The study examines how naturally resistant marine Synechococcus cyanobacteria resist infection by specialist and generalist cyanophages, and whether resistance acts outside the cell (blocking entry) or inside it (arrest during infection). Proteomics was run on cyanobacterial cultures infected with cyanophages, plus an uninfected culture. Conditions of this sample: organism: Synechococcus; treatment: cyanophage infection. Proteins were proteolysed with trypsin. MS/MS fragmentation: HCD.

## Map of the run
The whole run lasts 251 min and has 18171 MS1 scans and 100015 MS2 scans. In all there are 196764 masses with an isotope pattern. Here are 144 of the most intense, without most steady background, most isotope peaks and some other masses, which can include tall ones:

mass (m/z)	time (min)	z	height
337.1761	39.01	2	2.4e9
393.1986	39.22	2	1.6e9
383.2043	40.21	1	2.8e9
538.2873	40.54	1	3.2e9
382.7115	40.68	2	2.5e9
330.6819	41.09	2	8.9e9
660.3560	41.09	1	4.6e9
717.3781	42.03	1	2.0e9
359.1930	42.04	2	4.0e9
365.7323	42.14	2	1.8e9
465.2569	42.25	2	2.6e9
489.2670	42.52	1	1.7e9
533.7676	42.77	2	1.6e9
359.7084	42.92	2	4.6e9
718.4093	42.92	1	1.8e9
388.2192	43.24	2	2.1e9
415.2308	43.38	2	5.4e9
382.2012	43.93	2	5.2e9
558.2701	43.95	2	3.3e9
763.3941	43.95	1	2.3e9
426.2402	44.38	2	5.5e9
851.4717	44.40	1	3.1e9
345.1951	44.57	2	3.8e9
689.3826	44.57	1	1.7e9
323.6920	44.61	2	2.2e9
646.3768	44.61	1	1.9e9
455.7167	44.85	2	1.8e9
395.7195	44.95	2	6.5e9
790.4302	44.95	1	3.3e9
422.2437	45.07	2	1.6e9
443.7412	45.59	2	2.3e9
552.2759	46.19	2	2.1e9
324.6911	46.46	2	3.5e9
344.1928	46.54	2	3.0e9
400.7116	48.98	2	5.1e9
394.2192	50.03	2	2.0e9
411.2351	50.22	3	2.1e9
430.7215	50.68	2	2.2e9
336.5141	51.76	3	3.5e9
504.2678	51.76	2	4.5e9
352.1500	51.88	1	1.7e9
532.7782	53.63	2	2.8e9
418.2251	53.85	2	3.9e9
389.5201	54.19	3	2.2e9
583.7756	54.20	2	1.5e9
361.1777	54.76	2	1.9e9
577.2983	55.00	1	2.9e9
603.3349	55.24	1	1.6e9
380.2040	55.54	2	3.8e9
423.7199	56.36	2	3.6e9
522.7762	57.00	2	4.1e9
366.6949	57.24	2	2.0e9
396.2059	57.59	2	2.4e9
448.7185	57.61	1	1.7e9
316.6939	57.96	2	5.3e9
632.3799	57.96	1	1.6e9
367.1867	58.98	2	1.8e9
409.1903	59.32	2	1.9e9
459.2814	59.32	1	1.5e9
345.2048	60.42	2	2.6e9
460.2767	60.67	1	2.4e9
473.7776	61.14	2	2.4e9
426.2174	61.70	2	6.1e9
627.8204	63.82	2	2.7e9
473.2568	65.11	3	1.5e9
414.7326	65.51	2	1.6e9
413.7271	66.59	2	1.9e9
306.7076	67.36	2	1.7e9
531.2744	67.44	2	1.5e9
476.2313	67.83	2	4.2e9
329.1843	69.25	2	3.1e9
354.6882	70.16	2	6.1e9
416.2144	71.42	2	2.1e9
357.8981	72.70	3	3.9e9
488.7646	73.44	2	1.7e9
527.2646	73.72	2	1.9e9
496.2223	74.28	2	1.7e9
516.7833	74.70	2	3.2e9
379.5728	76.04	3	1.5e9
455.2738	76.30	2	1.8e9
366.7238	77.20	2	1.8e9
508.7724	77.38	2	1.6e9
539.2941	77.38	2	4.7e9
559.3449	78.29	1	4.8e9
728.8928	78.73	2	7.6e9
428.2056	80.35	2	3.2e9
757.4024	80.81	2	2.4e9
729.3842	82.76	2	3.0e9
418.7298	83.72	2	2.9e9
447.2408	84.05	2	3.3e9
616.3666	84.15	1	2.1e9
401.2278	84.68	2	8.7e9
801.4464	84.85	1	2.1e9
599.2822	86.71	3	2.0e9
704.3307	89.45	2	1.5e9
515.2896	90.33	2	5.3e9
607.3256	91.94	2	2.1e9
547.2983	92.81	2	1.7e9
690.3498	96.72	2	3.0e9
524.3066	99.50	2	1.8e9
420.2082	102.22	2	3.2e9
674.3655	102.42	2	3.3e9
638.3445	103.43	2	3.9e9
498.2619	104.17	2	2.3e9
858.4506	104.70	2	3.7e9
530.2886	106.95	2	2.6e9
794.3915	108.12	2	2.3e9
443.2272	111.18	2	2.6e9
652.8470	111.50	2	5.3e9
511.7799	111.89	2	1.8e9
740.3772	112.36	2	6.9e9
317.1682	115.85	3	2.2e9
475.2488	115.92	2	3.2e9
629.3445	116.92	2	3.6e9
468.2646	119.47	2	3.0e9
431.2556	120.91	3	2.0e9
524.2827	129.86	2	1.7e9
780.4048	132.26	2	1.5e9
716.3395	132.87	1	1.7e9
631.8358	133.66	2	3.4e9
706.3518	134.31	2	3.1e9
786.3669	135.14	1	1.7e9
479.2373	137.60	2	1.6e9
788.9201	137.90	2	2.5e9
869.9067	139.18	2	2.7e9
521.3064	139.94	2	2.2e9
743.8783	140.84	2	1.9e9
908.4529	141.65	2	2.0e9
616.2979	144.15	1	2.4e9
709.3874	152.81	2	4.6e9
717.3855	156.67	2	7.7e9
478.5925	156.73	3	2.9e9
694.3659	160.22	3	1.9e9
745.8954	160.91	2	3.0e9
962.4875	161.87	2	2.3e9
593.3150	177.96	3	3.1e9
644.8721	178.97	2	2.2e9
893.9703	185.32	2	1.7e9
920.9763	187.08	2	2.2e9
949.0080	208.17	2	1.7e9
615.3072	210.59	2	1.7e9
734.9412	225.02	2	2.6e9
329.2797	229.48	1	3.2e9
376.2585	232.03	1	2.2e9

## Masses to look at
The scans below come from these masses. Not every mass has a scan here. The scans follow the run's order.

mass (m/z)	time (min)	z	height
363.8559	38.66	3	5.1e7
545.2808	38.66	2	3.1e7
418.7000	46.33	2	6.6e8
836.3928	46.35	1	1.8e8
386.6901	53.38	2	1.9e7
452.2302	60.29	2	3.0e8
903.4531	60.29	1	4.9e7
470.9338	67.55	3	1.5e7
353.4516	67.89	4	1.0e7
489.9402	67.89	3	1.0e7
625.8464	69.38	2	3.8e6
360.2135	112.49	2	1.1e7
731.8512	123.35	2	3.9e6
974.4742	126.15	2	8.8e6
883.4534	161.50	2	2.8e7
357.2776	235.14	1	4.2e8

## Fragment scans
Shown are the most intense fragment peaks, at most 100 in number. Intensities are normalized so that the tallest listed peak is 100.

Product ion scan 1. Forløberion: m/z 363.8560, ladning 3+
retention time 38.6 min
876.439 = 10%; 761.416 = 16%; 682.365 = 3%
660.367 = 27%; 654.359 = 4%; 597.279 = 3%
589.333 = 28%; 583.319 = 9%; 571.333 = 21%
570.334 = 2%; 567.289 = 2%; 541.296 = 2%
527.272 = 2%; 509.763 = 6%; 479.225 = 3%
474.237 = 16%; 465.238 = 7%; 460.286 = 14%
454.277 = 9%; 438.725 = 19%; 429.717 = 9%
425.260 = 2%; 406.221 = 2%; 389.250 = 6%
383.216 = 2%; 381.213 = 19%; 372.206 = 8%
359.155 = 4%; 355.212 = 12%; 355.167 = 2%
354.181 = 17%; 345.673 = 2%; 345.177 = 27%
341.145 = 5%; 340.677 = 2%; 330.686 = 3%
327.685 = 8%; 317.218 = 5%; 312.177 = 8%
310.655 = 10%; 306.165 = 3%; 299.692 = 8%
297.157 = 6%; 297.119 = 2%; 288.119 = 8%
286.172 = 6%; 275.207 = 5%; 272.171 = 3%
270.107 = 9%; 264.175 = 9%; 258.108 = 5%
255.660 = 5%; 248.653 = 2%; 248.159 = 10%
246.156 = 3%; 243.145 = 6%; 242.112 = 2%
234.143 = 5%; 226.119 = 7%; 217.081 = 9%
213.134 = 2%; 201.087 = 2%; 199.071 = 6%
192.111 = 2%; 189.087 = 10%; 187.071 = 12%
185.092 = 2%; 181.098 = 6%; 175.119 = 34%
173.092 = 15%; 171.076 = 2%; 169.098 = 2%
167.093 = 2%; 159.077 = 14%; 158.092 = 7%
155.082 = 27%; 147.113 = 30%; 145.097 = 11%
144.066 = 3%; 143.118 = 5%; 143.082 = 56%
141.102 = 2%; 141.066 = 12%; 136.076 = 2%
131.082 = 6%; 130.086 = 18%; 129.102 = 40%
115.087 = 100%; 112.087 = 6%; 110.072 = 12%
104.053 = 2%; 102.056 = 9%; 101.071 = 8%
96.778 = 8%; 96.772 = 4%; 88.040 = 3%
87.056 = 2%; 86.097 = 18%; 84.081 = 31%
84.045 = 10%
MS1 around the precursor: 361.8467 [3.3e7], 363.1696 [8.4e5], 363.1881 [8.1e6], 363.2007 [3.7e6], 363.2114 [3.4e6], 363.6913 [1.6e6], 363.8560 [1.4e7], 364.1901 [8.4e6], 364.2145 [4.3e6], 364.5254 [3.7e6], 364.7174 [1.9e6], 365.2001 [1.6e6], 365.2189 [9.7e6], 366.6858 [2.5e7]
Peak identities:
84.045  imm(E-18)
84.081  imm(K-17)
87.056  imm(N)
88.040  imm(D)
102.056  imm(E)
115.087  a2
129.102  y1-18
130.086  y1-17
143.082  b2
147.113  y1
258.108  internal AAD
270.107  internal ADT-18
275.207  y2
288.119  internal ADT
330.686  y6^2+
359.155  internal AADT
372.206  y7-18^2+
381.213  y7^2+
389.250  y3
429.717  y8-18^2+
438.725  y8^2+
460.286  y4
465.238  y9-18^2+
474.237  y9^2+
509.763  y10^2+
589.333  y5
660.367  y6
761.416  y7
876.439  y8
Suggested sequence: AAADTAEANKK
Assignment confidence: almost certain, 99%

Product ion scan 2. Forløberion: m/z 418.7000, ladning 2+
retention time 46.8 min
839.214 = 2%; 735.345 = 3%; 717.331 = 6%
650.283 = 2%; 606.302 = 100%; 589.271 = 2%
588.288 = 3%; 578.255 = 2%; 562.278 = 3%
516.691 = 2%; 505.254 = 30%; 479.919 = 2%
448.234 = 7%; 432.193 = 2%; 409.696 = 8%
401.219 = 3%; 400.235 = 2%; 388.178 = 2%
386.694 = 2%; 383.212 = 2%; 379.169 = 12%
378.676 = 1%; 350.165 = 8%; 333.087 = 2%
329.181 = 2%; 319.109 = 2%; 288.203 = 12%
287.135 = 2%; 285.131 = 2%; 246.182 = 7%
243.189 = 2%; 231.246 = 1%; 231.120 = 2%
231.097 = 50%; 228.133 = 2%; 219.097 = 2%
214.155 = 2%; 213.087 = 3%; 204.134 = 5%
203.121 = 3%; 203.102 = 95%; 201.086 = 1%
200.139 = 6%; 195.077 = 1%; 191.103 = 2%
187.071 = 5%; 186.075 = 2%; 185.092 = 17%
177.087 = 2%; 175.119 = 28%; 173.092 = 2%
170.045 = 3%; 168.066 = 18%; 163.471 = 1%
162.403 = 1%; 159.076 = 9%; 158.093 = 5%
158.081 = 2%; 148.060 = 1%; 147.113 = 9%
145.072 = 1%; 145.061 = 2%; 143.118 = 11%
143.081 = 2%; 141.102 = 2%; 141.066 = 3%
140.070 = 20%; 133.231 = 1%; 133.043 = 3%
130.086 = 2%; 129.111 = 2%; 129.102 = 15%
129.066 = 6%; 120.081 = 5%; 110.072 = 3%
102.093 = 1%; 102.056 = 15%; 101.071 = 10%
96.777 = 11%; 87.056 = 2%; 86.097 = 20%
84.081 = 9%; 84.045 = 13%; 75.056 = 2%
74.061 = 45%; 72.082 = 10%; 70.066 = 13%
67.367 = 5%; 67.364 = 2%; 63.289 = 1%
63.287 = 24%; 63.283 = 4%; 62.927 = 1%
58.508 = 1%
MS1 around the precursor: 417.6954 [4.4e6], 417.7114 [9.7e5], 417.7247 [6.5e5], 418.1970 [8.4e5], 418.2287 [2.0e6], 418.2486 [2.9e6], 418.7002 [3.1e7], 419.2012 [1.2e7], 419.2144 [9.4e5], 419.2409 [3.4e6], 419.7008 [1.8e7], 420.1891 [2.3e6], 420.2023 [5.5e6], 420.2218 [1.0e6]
Peak identities:
74.061  a1
84.045  imm(E-18)
86.097  imm(L/I)
102.056  imm(E)
133.043  imm(C(cam))
141.066  internal TG-18
158.093  y1-17
159.076  internal TG
175.119  y1
203.102  a2
213.087  b2-18
231.097  b2
288.203  y2
319.109  internal TGC[Carbamidomethyl]
409.696  parent-18^2+
432.193  internal TGC[Carbamidomethyl]L
448.234  y3
505.254  y4
588.288  y5-18
589.271  y5-17
606.302  y5
717.331  y6-18
735.345  y6
Suggested sequence: TETGC[Carbamidomethyl]LR
Assignment confidence: almost certain, 99%

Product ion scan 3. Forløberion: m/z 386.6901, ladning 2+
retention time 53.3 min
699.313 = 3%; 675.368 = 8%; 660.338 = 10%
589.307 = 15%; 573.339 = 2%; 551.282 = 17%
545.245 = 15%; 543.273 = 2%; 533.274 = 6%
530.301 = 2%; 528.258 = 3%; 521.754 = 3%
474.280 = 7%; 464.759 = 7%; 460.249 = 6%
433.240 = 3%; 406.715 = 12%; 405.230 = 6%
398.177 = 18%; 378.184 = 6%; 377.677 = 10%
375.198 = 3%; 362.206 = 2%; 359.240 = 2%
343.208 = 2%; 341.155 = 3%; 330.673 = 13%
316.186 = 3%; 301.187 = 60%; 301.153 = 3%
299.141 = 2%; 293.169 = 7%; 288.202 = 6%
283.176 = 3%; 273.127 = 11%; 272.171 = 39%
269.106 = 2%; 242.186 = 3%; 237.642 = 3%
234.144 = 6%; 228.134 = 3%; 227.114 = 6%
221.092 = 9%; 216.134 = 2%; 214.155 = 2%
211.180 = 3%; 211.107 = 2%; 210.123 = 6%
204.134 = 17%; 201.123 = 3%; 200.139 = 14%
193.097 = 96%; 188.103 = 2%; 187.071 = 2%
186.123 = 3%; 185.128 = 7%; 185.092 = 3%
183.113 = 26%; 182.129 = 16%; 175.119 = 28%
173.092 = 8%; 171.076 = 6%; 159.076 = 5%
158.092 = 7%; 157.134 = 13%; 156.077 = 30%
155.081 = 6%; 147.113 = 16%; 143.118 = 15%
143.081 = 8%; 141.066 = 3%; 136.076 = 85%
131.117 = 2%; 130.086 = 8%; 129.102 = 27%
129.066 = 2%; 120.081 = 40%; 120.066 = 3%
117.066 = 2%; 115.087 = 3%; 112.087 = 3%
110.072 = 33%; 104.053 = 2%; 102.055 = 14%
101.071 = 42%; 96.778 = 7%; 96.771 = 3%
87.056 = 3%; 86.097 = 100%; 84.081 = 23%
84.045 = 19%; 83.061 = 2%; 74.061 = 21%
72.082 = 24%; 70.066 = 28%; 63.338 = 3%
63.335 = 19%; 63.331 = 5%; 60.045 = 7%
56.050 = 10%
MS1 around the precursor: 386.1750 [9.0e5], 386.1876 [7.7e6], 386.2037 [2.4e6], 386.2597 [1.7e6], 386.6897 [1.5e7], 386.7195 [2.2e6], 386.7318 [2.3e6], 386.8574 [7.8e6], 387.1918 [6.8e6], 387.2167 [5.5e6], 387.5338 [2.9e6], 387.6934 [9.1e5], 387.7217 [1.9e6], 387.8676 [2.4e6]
Peak identities:
72.082  imm(V)
84.045  imm(Q-17)
87.056  imm(N)
101.071  a1
110.072  imm(H)
120.081  imm(F)
156.077  y1
200.139  a2
210.123  b2-18
211.107  b2-17
227.114  y2
228.134  b2
273.127  y5^2+
341.155  y3
375.198  b3
398.177  y4
528.258  b5-18
545.245  y5
Suggested sequence: QVFGNAH
Assignment confidence: about even, 55%

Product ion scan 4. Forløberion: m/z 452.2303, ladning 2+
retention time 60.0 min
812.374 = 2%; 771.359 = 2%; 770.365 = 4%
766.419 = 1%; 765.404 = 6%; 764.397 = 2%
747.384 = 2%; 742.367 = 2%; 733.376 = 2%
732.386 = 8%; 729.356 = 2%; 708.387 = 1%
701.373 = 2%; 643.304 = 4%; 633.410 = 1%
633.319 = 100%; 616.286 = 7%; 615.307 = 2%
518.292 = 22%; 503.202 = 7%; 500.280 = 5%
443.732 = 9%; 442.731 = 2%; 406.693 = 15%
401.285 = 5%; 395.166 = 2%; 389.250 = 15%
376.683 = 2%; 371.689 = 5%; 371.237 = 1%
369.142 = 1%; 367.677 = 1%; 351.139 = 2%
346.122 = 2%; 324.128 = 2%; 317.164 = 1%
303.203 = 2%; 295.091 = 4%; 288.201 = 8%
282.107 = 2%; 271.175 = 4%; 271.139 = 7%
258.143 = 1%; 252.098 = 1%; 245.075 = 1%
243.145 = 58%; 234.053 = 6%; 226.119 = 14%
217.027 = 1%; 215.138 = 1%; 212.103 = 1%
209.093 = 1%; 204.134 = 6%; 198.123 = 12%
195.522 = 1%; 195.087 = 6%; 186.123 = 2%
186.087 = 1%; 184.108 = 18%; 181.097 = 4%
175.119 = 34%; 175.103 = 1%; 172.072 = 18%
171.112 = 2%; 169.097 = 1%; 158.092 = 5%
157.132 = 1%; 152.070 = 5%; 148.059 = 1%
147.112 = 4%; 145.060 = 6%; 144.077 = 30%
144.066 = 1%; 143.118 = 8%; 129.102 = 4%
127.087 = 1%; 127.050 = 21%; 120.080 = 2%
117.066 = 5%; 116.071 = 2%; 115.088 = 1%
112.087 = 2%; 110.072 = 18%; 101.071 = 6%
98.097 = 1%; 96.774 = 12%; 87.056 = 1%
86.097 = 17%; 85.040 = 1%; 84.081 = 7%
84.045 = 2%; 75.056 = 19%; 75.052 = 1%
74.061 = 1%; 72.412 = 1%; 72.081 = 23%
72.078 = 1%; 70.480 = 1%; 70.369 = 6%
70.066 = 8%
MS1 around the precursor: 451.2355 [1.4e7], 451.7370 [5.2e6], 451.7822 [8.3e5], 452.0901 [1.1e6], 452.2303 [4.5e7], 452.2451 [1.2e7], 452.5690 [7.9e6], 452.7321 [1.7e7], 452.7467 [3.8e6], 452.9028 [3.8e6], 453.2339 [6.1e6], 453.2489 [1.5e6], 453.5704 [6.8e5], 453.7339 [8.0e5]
Peak identities:
72.081  imm(V)
74.061  imm(T)
84.045  imm(E-18)
86.097  imm(L/I)
87.056  imm(N)
112.087  imm(R-17)
144.077  a1
158.092  y1-17
172.072  b1
175.119  y1
215.138  internal TL
243.145  a2
245.075  internal DE
271.139  b2
271.175  y2-17
288.201  y2
317.164  y5^2+
346.122  internal DET
369.142  b3-17
371.237  y3-18
389.250  y3
500.280  y4-18
518.292  y4
615.307  y5-18
633.319  y5
732.386  y6
Suggested sequence: [Carbamidomethyl]-NVDETLR
Assignment confidence: highly likely, 90%

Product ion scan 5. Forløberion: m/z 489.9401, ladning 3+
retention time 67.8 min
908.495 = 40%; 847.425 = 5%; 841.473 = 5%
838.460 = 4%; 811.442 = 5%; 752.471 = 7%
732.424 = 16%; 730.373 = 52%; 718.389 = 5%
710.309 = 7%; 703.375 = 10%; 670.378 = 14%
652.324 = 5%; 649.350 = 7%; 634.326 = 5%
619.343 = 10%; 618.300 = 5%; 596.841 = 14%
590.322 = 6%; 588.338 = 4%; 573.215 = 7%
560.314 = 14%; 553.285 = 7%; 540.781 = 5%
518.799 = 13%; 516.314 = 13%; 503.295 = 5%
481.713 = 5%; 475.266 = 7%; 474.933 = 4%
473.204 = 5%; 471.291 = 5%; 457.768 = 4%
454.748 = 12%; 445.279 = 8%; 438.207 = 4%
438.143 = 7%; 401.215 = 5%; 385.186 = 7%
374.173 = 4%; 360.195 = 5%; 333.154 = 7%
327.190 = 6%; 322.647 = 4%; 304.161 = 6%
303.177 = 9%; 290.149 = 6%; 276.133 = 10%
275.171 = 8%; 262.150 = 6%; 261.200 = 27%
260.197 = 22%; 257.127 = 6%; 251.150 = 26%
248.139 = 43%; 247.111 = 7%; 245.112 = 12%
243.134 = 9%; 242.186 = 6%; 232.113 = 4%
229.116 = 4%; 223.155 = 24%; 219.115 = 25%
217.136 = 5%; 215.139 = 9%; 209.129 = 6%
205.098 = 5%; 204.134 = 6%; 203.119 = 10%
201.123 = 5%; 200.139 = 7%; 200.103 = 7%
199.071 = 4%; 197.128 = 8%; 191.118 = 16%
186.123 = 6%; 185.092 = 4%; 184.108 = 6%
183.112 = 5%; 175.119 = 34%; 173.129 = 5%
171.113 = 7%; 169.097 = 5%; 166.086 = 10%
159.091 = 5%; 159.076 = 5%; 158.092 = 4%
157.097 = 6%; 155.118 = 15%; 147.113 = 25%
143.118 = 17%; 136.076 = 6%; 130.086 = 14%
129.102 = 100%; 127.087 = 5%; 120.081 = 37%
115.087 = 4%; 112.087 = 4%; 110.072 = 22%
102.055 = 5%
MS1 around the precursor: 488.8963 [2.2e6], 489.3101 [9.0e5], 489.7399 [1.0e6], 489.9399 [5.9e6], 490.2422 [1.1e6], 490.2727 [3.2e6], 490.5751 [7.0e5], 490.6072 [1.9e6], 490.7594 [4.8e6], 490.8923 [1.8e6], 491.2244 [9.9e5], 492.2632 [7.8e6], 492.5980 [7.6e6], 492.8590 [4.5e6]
Peak identities:
110.072  imm(H)
120.081  imm(F)
129.102  y1-18
130.086  y1-17
147.113  y1
200.139  y2-18
201.123  y2-17
248.139  a2
275.171  y3
276.133  b2
327.190  y7^2+
333.154  b3
445.279  y5
454.748  y10^2+
516.314  y6
518.799  y11^2+
540.781  b11^2+
560.314  b5
596.841  y13^2+
670.378  y14^2+
811.442  y9
908.495  y10
Suggested sequence: [Carbamidomethyl]-AFGVKPTGHAGLGAK
Assignment confidence: highly likely, 85%

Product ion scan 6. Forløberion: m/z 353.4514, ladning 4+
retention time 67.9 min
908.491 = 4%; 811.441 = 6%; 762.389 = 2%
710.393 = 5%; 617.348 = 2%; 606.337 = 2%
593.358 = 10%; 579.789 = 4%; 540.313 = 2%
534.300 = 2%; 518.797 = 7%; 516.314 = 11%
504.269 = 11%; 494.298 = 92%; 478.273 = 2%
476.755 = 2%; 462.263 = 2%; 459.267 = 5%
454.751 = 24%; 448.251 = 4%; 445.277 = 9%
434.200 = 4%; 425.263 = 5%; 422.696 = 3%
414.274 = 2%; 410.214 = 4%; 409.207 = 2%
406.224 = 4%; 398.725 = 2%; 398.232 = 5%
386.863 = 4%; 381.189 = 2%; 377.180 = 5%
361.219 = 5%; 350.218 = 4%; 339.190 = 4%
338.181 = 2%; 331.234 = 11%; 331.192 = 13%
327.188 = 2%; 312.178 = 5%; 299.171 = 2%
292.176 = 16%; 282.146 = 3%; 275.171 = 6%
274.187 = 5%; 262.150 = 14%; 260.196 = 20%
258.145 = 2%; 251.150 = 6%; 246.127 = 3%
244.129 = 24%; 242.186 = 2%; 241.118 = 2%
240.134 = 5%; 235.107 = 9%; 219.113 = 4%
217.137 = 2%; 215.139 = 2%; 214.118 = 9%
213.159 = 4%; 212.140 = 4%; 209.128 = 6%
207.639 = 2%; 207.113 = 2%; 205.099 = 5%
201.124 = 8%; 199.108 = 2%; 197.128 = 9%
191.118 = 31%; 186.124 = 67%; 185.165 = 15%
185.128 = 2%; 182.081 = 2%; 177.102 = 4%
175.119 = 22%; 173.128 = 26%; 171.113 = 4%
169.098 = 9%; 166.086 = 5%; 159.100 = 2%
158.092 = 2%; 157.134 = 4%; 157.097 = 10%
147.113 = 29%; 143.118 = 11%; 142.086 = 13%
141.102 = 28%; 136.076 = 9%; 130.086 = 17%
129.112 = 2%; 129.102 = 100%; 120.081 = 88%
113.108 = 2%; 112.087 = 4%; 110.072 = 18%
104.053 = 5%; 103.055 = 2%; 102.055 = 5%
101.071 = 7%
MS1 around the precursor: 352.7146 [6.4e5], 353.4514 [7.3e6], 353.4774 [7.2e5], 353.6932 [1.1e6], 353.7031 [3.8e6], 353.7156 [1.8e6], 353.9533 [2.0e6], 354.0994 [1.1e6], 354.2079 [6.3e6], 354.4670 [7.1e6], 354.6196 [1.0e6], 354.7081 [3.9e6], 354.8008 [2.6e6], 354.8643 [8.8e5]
Against scan 5, the neutral mass is about 57.02 Da lighter. Shared peaks include scan 5's y3, y5, y6, y7^2+, y9, y10, y10^2+ and y11^2+. Shifted by that mass: that scan's b2 to 219.113.
Peak identities:
110.072  imm(H)
120.081  imm(F)
129.102  y1-18
130.086  y1-17
147.113  y1
191.118  a2
201.124  y2-17
219.113  b2
258.145  y3-17
275.171  y3
299.171  internal AGLG
327.188  y7^2+
398.232  y13^3+
406.224  y9^2+
445.277  y5
454.751  y10^2+
516.314  y6
518.797  y11^2+
710.393  y8
811.441  y9
908.491  y10
Suggested sequence: AFGVKPTGHAGLGAK
Assignment confidence: almost certain, 99%

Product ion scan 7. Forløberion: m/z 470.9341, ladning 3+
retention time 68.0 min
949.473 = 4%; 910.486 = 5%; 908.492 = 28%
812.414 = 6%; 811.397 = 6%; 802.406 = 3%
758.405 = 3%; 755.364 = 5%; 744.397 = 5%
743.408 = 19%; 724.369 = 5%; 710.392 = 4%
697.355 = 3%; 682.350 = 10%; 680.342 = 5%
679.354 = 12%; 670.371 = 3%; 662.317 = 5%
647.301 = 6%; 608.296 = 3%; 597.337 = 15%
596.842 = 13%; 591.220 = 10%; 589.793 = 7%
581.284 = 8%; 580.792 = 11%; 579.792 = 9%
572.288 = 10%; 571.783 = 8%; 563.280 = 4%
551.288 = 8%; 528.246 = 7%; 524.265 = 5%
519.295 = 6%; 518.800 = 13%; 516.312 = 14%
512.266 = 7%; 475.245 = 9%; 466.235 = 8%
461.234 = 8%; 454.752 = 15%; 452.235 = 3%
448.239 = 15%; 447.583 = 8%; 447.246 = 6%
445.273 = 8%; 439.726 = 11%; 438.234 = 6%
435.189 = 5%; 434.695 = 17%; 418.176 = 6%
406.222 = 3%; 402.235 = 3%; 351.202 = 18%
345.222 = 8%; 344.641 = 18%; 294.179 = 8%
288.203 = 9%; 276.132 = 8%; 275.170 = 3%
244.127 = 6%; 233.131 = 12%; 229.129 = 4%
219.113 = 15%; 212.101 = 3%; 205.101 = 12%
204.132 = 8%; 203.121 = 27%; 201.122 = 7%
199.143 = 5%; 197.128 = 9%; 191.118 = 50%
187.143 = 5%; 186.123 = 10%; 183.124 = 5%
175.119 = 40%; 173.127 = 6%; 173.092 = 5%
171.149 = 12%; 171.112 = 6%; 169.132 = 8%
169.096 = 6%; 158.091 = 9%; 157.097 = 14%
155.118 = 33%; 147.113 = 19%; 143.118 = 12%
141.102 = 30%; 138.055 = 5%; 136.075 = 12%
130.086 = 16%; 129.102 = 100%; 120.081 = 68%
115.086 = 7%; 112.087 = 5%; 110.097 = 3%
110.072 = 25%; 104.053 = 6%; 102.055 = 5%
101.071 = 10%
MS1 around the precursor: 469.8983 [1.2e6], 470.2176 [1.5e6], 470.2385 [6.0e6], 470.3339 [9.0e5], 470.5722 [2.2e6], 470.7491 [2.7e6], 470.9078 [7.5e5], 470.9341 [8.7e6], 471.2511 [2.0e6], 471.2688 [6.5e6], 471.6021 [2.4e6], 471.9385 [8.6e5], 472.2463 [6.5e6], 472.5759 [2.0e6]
Same neutral mass as scan 6, at another charge and at about the same time. Shared peaks include scan 6's y3, y5, y6, y8, y9^2+, y10, y10^2+ and y11^2+.
Peak identities:
110.072  imm(H)
120.081  imm(F)
129.102  y1-18
130.086  y1-17
147.113  y1
191.118  a2
201.122  y2-17
219.113  b2
275.170  y3
276.132  b3
351.202  b7^2+
406.222  y9^2+
439.726  b9-17^2+
445.273  y5
448.239  b9^2+
454.752  y10^2+
475.245  b10-17^2+
512.266  b11^2+
516.312  y6
518.800  y11^2+
596.842  y13^2+
670.371  y14^2+
710.392  y8
758.405  b8
908.492  y10
949.473  b10-17
Suggested sequence: AFGVKPTGHAGLGAK
Assignment confidence: almost certain, 99%

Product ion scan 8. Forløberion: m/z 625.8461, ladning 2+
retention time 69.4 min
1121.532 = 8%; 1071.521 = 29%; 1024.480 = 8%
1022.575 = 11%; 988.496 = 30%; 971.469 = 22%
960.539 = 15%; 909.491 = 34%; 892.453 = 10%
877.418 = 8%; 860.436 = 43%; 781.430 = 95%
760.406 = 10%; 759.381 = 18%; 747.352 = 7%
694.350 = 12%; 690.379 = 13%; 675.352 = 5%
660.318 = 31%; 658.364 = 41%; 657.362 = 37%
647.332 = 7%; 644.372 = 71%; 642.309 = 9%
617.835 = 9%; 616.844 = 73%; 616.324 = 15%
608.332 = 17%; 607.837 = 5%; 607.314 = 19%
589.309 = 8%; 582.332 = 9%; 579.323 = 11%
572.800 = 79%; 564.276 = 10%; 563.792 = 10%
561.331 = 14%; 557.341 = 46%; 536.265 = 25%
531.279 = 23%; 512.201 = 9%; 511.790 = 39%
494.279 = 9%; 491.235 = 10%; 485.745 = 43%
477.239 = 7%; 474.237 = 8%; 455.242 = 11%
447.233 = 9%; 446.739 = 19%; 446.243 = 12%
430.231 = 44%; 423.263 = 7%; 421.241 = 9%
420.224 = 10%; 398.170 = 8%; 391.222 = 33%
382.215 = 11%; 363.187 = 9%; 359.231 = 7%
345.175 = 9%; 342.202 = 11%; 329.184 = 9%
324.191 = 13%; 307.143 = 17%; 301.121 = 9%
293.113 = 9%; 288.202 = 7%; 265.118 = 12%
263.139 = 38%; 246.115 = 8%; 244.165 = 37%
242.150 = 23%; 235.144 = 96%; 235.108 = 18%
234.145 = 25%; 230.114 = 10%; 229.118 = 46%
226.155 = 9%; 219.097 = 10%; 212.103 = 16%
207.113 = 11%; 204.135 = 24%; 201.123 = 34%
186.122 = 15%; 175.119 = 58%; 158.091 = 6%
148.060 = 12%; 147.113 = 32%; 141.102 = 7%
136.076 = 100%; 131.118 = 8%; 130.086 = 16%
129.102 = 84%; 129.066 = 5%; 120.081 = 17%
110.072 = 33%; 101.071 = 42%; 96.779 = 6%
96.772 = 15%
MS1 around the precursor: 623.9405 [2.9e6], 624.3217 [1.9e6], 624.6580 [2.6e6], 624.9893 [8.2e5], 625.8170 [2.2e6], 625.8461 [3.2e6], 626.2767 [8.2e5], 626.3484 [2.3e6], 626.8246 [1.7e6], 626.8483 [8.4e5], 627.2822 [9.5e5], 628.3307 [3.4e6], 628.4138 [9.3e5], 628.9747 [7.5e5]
Peak identities:
101.071  imm(Q)
110.072  imm(H)
158.091  y1-17
175.119  y1
201.123  a2
229.118  b2
288.202  y2
324.191  b3-18
342.202  b3
382.215  y7-18^2+
391.222  y7^2+
446.243  y8-18^2+
446.739  y8-17^2+
511.790  y9^2+
557.341  y5
561.331  y10^2+
579.323  a5
589.309  b5-18
607.314  b5
616.844  parent-18^2+
644.372  y6
694.350  b6
781.430  y7
892.453  b8
909.491  y8
1022.575  y9
Suggested sequence: EVLQHSPTAIR
Assignment confidence: almost certain, 99%

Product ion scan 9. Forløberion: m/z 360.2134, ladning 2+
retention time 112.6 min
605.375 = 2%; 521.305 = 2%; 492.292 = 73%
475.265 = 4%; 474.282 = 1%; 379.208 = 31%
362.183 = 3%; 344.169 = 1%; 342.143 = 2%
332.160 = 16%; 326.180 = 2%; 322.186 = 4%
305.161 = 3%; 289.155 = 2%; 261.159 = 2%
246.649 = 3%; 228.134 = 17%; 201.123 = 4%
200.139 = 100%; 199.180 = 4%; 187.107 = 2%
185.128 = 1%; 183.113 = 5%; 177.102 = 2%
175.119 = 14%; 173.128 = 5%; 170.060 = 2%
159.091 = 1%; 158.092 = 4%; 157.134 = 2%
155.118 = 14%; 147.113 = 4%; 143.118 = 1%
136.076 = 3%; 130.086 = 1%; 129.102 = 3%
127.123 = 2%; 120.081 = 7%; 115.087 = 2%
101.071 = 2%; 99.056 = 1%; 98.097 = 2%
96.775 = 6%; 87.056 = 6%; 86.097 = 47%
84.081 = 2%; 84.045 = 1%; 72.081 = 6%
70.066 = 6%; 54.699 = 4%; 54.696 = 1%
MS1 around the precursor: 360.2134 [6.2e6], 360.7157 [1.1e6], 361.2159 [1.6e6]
Peak identities: -
Suggested sequence: not identified

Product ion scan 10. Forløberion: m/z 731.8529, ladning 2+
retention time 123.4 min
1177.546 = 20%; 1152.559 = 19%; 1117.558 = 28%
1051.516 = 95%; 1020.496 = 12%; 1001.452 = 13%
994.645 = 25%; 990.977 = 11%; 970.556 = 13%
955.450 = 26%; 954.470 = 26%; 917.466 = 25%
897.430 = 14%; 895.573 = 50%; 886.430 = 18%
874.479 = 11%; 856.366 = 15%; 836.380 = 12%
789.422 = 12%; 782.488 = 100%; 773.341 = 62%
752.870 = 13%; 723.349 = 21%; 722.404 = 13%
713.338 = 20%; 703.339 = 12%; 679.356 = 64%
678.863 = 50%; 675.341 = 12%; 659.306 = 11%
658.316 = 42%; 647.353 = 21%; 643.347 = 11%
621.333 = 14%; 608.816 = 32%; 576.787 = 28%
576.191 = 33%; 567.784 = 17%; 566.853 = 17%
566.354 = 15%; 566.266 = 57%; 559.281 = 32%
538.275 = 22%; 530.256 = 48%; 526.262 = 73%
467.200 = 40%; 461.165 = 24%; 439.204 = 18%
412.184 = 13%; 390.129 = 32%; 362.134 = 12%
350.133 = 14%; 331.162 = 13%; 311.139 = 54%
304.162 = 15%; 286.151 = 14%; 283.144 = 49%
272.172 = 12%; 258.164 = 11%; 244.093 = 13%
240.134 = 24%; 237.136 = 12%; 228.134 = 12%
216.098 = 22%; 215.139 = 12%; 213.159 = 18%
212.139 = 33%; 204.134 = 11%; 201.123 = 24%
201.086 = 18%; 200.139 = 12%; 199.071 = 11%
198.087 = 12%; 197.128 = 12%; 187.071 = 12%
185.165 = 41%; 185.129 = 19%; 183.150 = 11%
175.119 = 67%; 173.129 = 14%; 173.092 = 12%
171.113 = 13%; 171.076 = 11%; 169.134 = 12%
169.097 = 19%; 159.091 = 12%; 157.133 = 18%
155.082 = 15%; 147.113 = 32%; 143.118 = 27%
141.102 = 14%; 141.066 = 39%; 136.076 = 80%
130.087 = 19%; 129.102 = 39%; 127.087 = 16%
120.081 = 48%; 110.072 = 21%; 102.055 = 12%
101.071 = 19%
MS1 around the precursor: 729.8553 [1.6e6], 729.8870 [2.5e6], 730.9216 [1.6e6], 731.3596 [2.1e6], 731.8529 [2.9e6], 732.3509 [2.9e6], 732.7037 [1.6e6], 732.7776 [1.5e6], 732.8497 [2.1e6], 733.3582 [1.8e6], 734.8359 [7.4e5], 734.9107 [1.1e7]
Peak identities:
101.071  imm(Q)
120.081  imm(F)
136.076  imm(Y)
175.119  y1
283.144  a2
286.151  y2-17
311.139  b2
412.184  b3
526.262  y10^2+
566.266  b5
567.784  y11-18^2+
576.787  y11^2+
647.353  y6
658.316  y12^2+
723.349  parent-17^2+
897.430  y8
954.470  y9
1051.516  y10
1152.559  y11
Suggested sequence: FYTPGSYSGLSQR
Assignment confidence: almost certain, 99%

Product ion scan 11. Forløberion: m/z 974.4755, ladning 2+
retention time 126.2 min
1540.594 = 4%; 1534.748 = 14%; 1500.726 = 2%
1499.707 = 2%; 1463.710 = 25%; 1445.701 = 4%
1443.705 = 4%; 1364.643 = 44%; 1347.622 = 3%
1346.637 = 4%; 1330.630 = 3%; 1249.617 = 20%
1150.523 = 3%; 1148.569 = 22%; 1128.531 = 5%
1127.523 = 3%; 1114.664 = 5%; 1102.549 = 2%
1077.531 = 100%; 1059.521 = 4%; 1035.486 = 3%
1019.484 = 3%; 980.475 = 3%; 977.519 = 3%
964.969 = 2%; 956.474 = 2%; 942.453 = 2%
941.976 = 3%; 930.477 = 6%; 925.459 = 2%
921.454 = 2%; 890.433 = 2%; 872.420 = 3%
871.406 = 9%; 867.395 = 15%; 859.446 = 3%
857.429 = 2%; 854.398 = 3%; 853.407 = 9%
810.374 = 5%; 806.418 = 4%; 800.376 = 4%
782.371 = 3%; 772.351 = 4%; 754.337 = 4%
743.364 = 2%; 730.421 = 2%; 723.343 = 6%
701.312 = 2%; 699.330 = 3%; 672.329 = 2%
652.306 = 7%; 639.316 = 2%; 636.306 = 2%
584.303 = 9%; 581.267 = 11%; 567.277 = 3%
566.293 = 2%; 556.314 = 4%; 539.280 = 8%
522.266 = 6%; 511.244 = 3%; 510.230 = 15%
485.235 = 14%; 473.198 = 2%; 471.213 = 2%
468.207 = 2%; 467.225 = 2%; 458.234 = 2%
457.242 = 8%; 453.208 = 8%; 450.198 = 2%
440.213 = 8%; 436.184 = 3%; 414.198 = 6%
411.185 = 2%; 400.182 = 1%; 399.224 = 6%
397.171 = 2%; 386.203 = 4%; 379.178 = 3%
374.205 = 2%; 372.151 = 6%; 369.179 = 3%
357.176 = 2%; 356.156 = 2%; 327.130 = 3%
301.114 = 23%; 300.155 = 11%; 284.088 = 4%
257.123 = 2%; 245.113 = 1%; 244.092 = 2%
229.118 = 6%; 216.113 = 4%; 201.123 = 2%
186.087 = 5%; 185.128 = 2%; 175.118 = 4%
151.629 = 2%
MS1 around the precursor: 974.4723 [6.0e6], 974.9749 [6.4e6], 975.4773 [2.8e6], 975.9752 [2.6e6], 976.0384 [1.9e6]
Peak identities:
185.128  internal LA
186.087  b2
201.123  internal DL-28
229.118  internal DL
244.092  internal QD
284.088  b3-17
300.155  internal DLA
301.114  b3
356.156  y3
357.176  internal QDL
386.203  a4
397.171  b4-17
399.224  internal DLAV
414.198  b4
453.208  y4
457.242  a5
467.225  b5-18
468.207  b5-17
485.235  b5
510.230  y5
566.293  b6-18
567.277  b6-17
581.267  y6
584.303  b6
652.306  y7
699.330  b7
723.343  y8
782.371  b8-18
800.376  b8
810.374  y9
853.407  b9-18
867.395  y10
871.406  b9
980.475  y11
1059.521  y12-18
1077.531  y12
1148.569  y13
1249.617  y14
1346.637  y15-18
1364.643  y15
1445.701  y16-18
1463.710  y16
1534.748  y17
Suggested sequence: GQDLAVDTAPIGSAAAGPHAE
Assignment confidence: almost certain, 99%

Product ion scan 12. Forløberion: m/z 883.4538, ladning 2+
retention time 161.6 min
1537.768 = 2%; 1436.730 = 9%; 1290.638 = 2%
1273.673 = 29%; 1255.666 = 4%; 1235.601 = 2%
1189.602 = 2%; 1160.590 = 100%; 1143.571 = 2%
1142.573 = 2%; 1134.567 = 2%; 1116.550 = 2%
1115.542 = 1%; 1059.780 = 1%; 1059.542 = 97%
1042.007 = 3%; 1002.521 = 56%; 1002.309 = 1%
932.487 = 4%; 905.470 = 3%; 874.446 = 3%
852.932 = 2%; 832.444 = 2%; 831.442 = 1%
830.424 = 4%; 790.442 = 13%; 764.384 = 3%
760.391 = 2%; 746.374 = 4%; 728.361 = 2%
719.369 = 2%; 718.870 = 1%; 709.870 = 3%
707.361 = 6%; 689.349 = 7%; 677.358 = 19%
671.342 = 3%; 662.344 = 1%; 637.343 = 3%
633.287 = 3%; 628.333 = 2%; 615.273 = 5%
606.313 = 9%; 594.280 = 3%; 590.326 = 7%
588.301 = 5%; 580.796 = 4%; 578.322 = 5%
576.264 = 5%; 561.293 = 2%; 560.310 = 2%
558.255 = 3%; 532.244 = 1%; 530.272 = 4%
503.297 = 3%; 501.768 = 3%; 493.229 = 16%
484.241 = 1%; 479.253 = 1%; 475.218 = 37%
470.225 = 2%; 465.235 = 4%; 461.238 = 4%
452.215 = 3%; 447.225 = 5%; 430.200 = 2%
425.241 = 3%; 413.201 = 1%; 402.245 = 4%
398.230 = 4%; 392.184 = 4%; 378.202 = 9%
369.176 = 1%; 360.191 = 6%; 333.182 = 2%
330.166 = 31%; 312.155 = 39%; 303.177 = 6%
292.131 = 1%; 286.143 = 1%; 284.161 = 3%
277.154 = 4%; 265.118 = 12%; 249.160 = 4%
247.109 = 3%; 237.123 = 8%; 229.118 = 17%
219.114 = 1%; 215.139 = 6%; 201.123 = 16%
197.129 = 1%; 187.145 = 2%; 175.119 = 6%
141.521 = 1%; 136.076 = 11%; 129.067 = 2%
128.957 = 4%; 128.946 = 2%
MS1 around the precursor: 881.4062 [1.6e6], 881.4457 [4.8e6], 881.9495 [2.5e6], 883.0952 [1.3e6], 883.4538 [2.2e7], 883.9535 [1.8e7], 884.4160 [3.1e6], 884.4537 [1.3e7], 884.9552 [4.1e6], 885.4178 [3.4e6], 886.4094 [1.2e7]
Peak identities:
136.076  imm(Y)
175.119  y1
187.145  internal LT-28
197.129  internal LT-18
201.123  a2
215.139  internal LT
229.118  b2
237.123  internal TY-28
247.109  internal TY-18
249.160  internal YL-28
265.118  internal TY
277.154  internal YL
303.177  y2
312.155  b3-18
330.166  b3
360.191  internal LTY-18
378.202  internal LTY
402.245  y3
413.201  internal PDLS
465.235  a4
475.218  b4-18
479.253  internal TYLT
493.229  b4
501.768  y9^2+
503.297  y4
530.272  y10^2+
578.322  a5
580.796  y11^2+
588.301  b5-18
590.326  y5
606.313  b5
628.333  y12-18^2+
637.343  y12^2+
677.358  y6
689.349  b6-18
707.361  b6
709.870  y13-18^2+
718.870  y13^2+
719.369  y13^2+ M+1
746.374  b7-18
760.391  y14-18^2+
764.384  b7
790.442  y7
874.446  parent-18^2+
905.470  y8
1002.521  y9
1059.542  y10
1142.573  y11-18
1143.571  y11-17
1160.590  y11
1255.666  y12-18
1273.673  y12
1436.730  y13
Suggested sequence: DLTYLTGPDLSSTVQR
Assignment confidence: almost certain, 99%

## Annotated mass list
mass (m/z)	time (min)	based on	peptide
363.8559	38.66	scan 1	AAADTAEANKK
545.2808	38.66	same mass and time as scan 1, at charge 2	AAADTAEANKK
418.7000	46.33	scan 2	TETGC[Carbamidomethyl]LR
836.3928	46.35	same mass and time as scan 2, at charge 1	TETGC[Carbamidomethyl]LR
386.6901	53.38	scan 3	QVFGNAH (uncertain)
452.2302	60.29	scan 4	[Carbamidomethyl]-NVDETLR
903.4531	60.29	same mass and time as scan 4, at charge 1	[Carbamidomethyl]-NVDETLR
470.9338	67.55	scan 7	AFGVKPTGHAGLGAK
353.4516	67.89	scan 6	AFGVKPTGHAGLGAK
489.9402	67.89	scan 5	[Carbamidomethyl]-AFGVKPTGHAGLGAK
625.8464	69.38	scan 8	EVLQHSPTAIR
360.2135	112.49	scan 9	unassigned
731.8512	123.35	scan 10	FYTPGSYSGLSQR
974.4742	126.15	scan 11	GQDLAVDTAPIGSAAAGPHAE
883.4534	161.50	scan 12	DLTYLTGPDLSSTVQR
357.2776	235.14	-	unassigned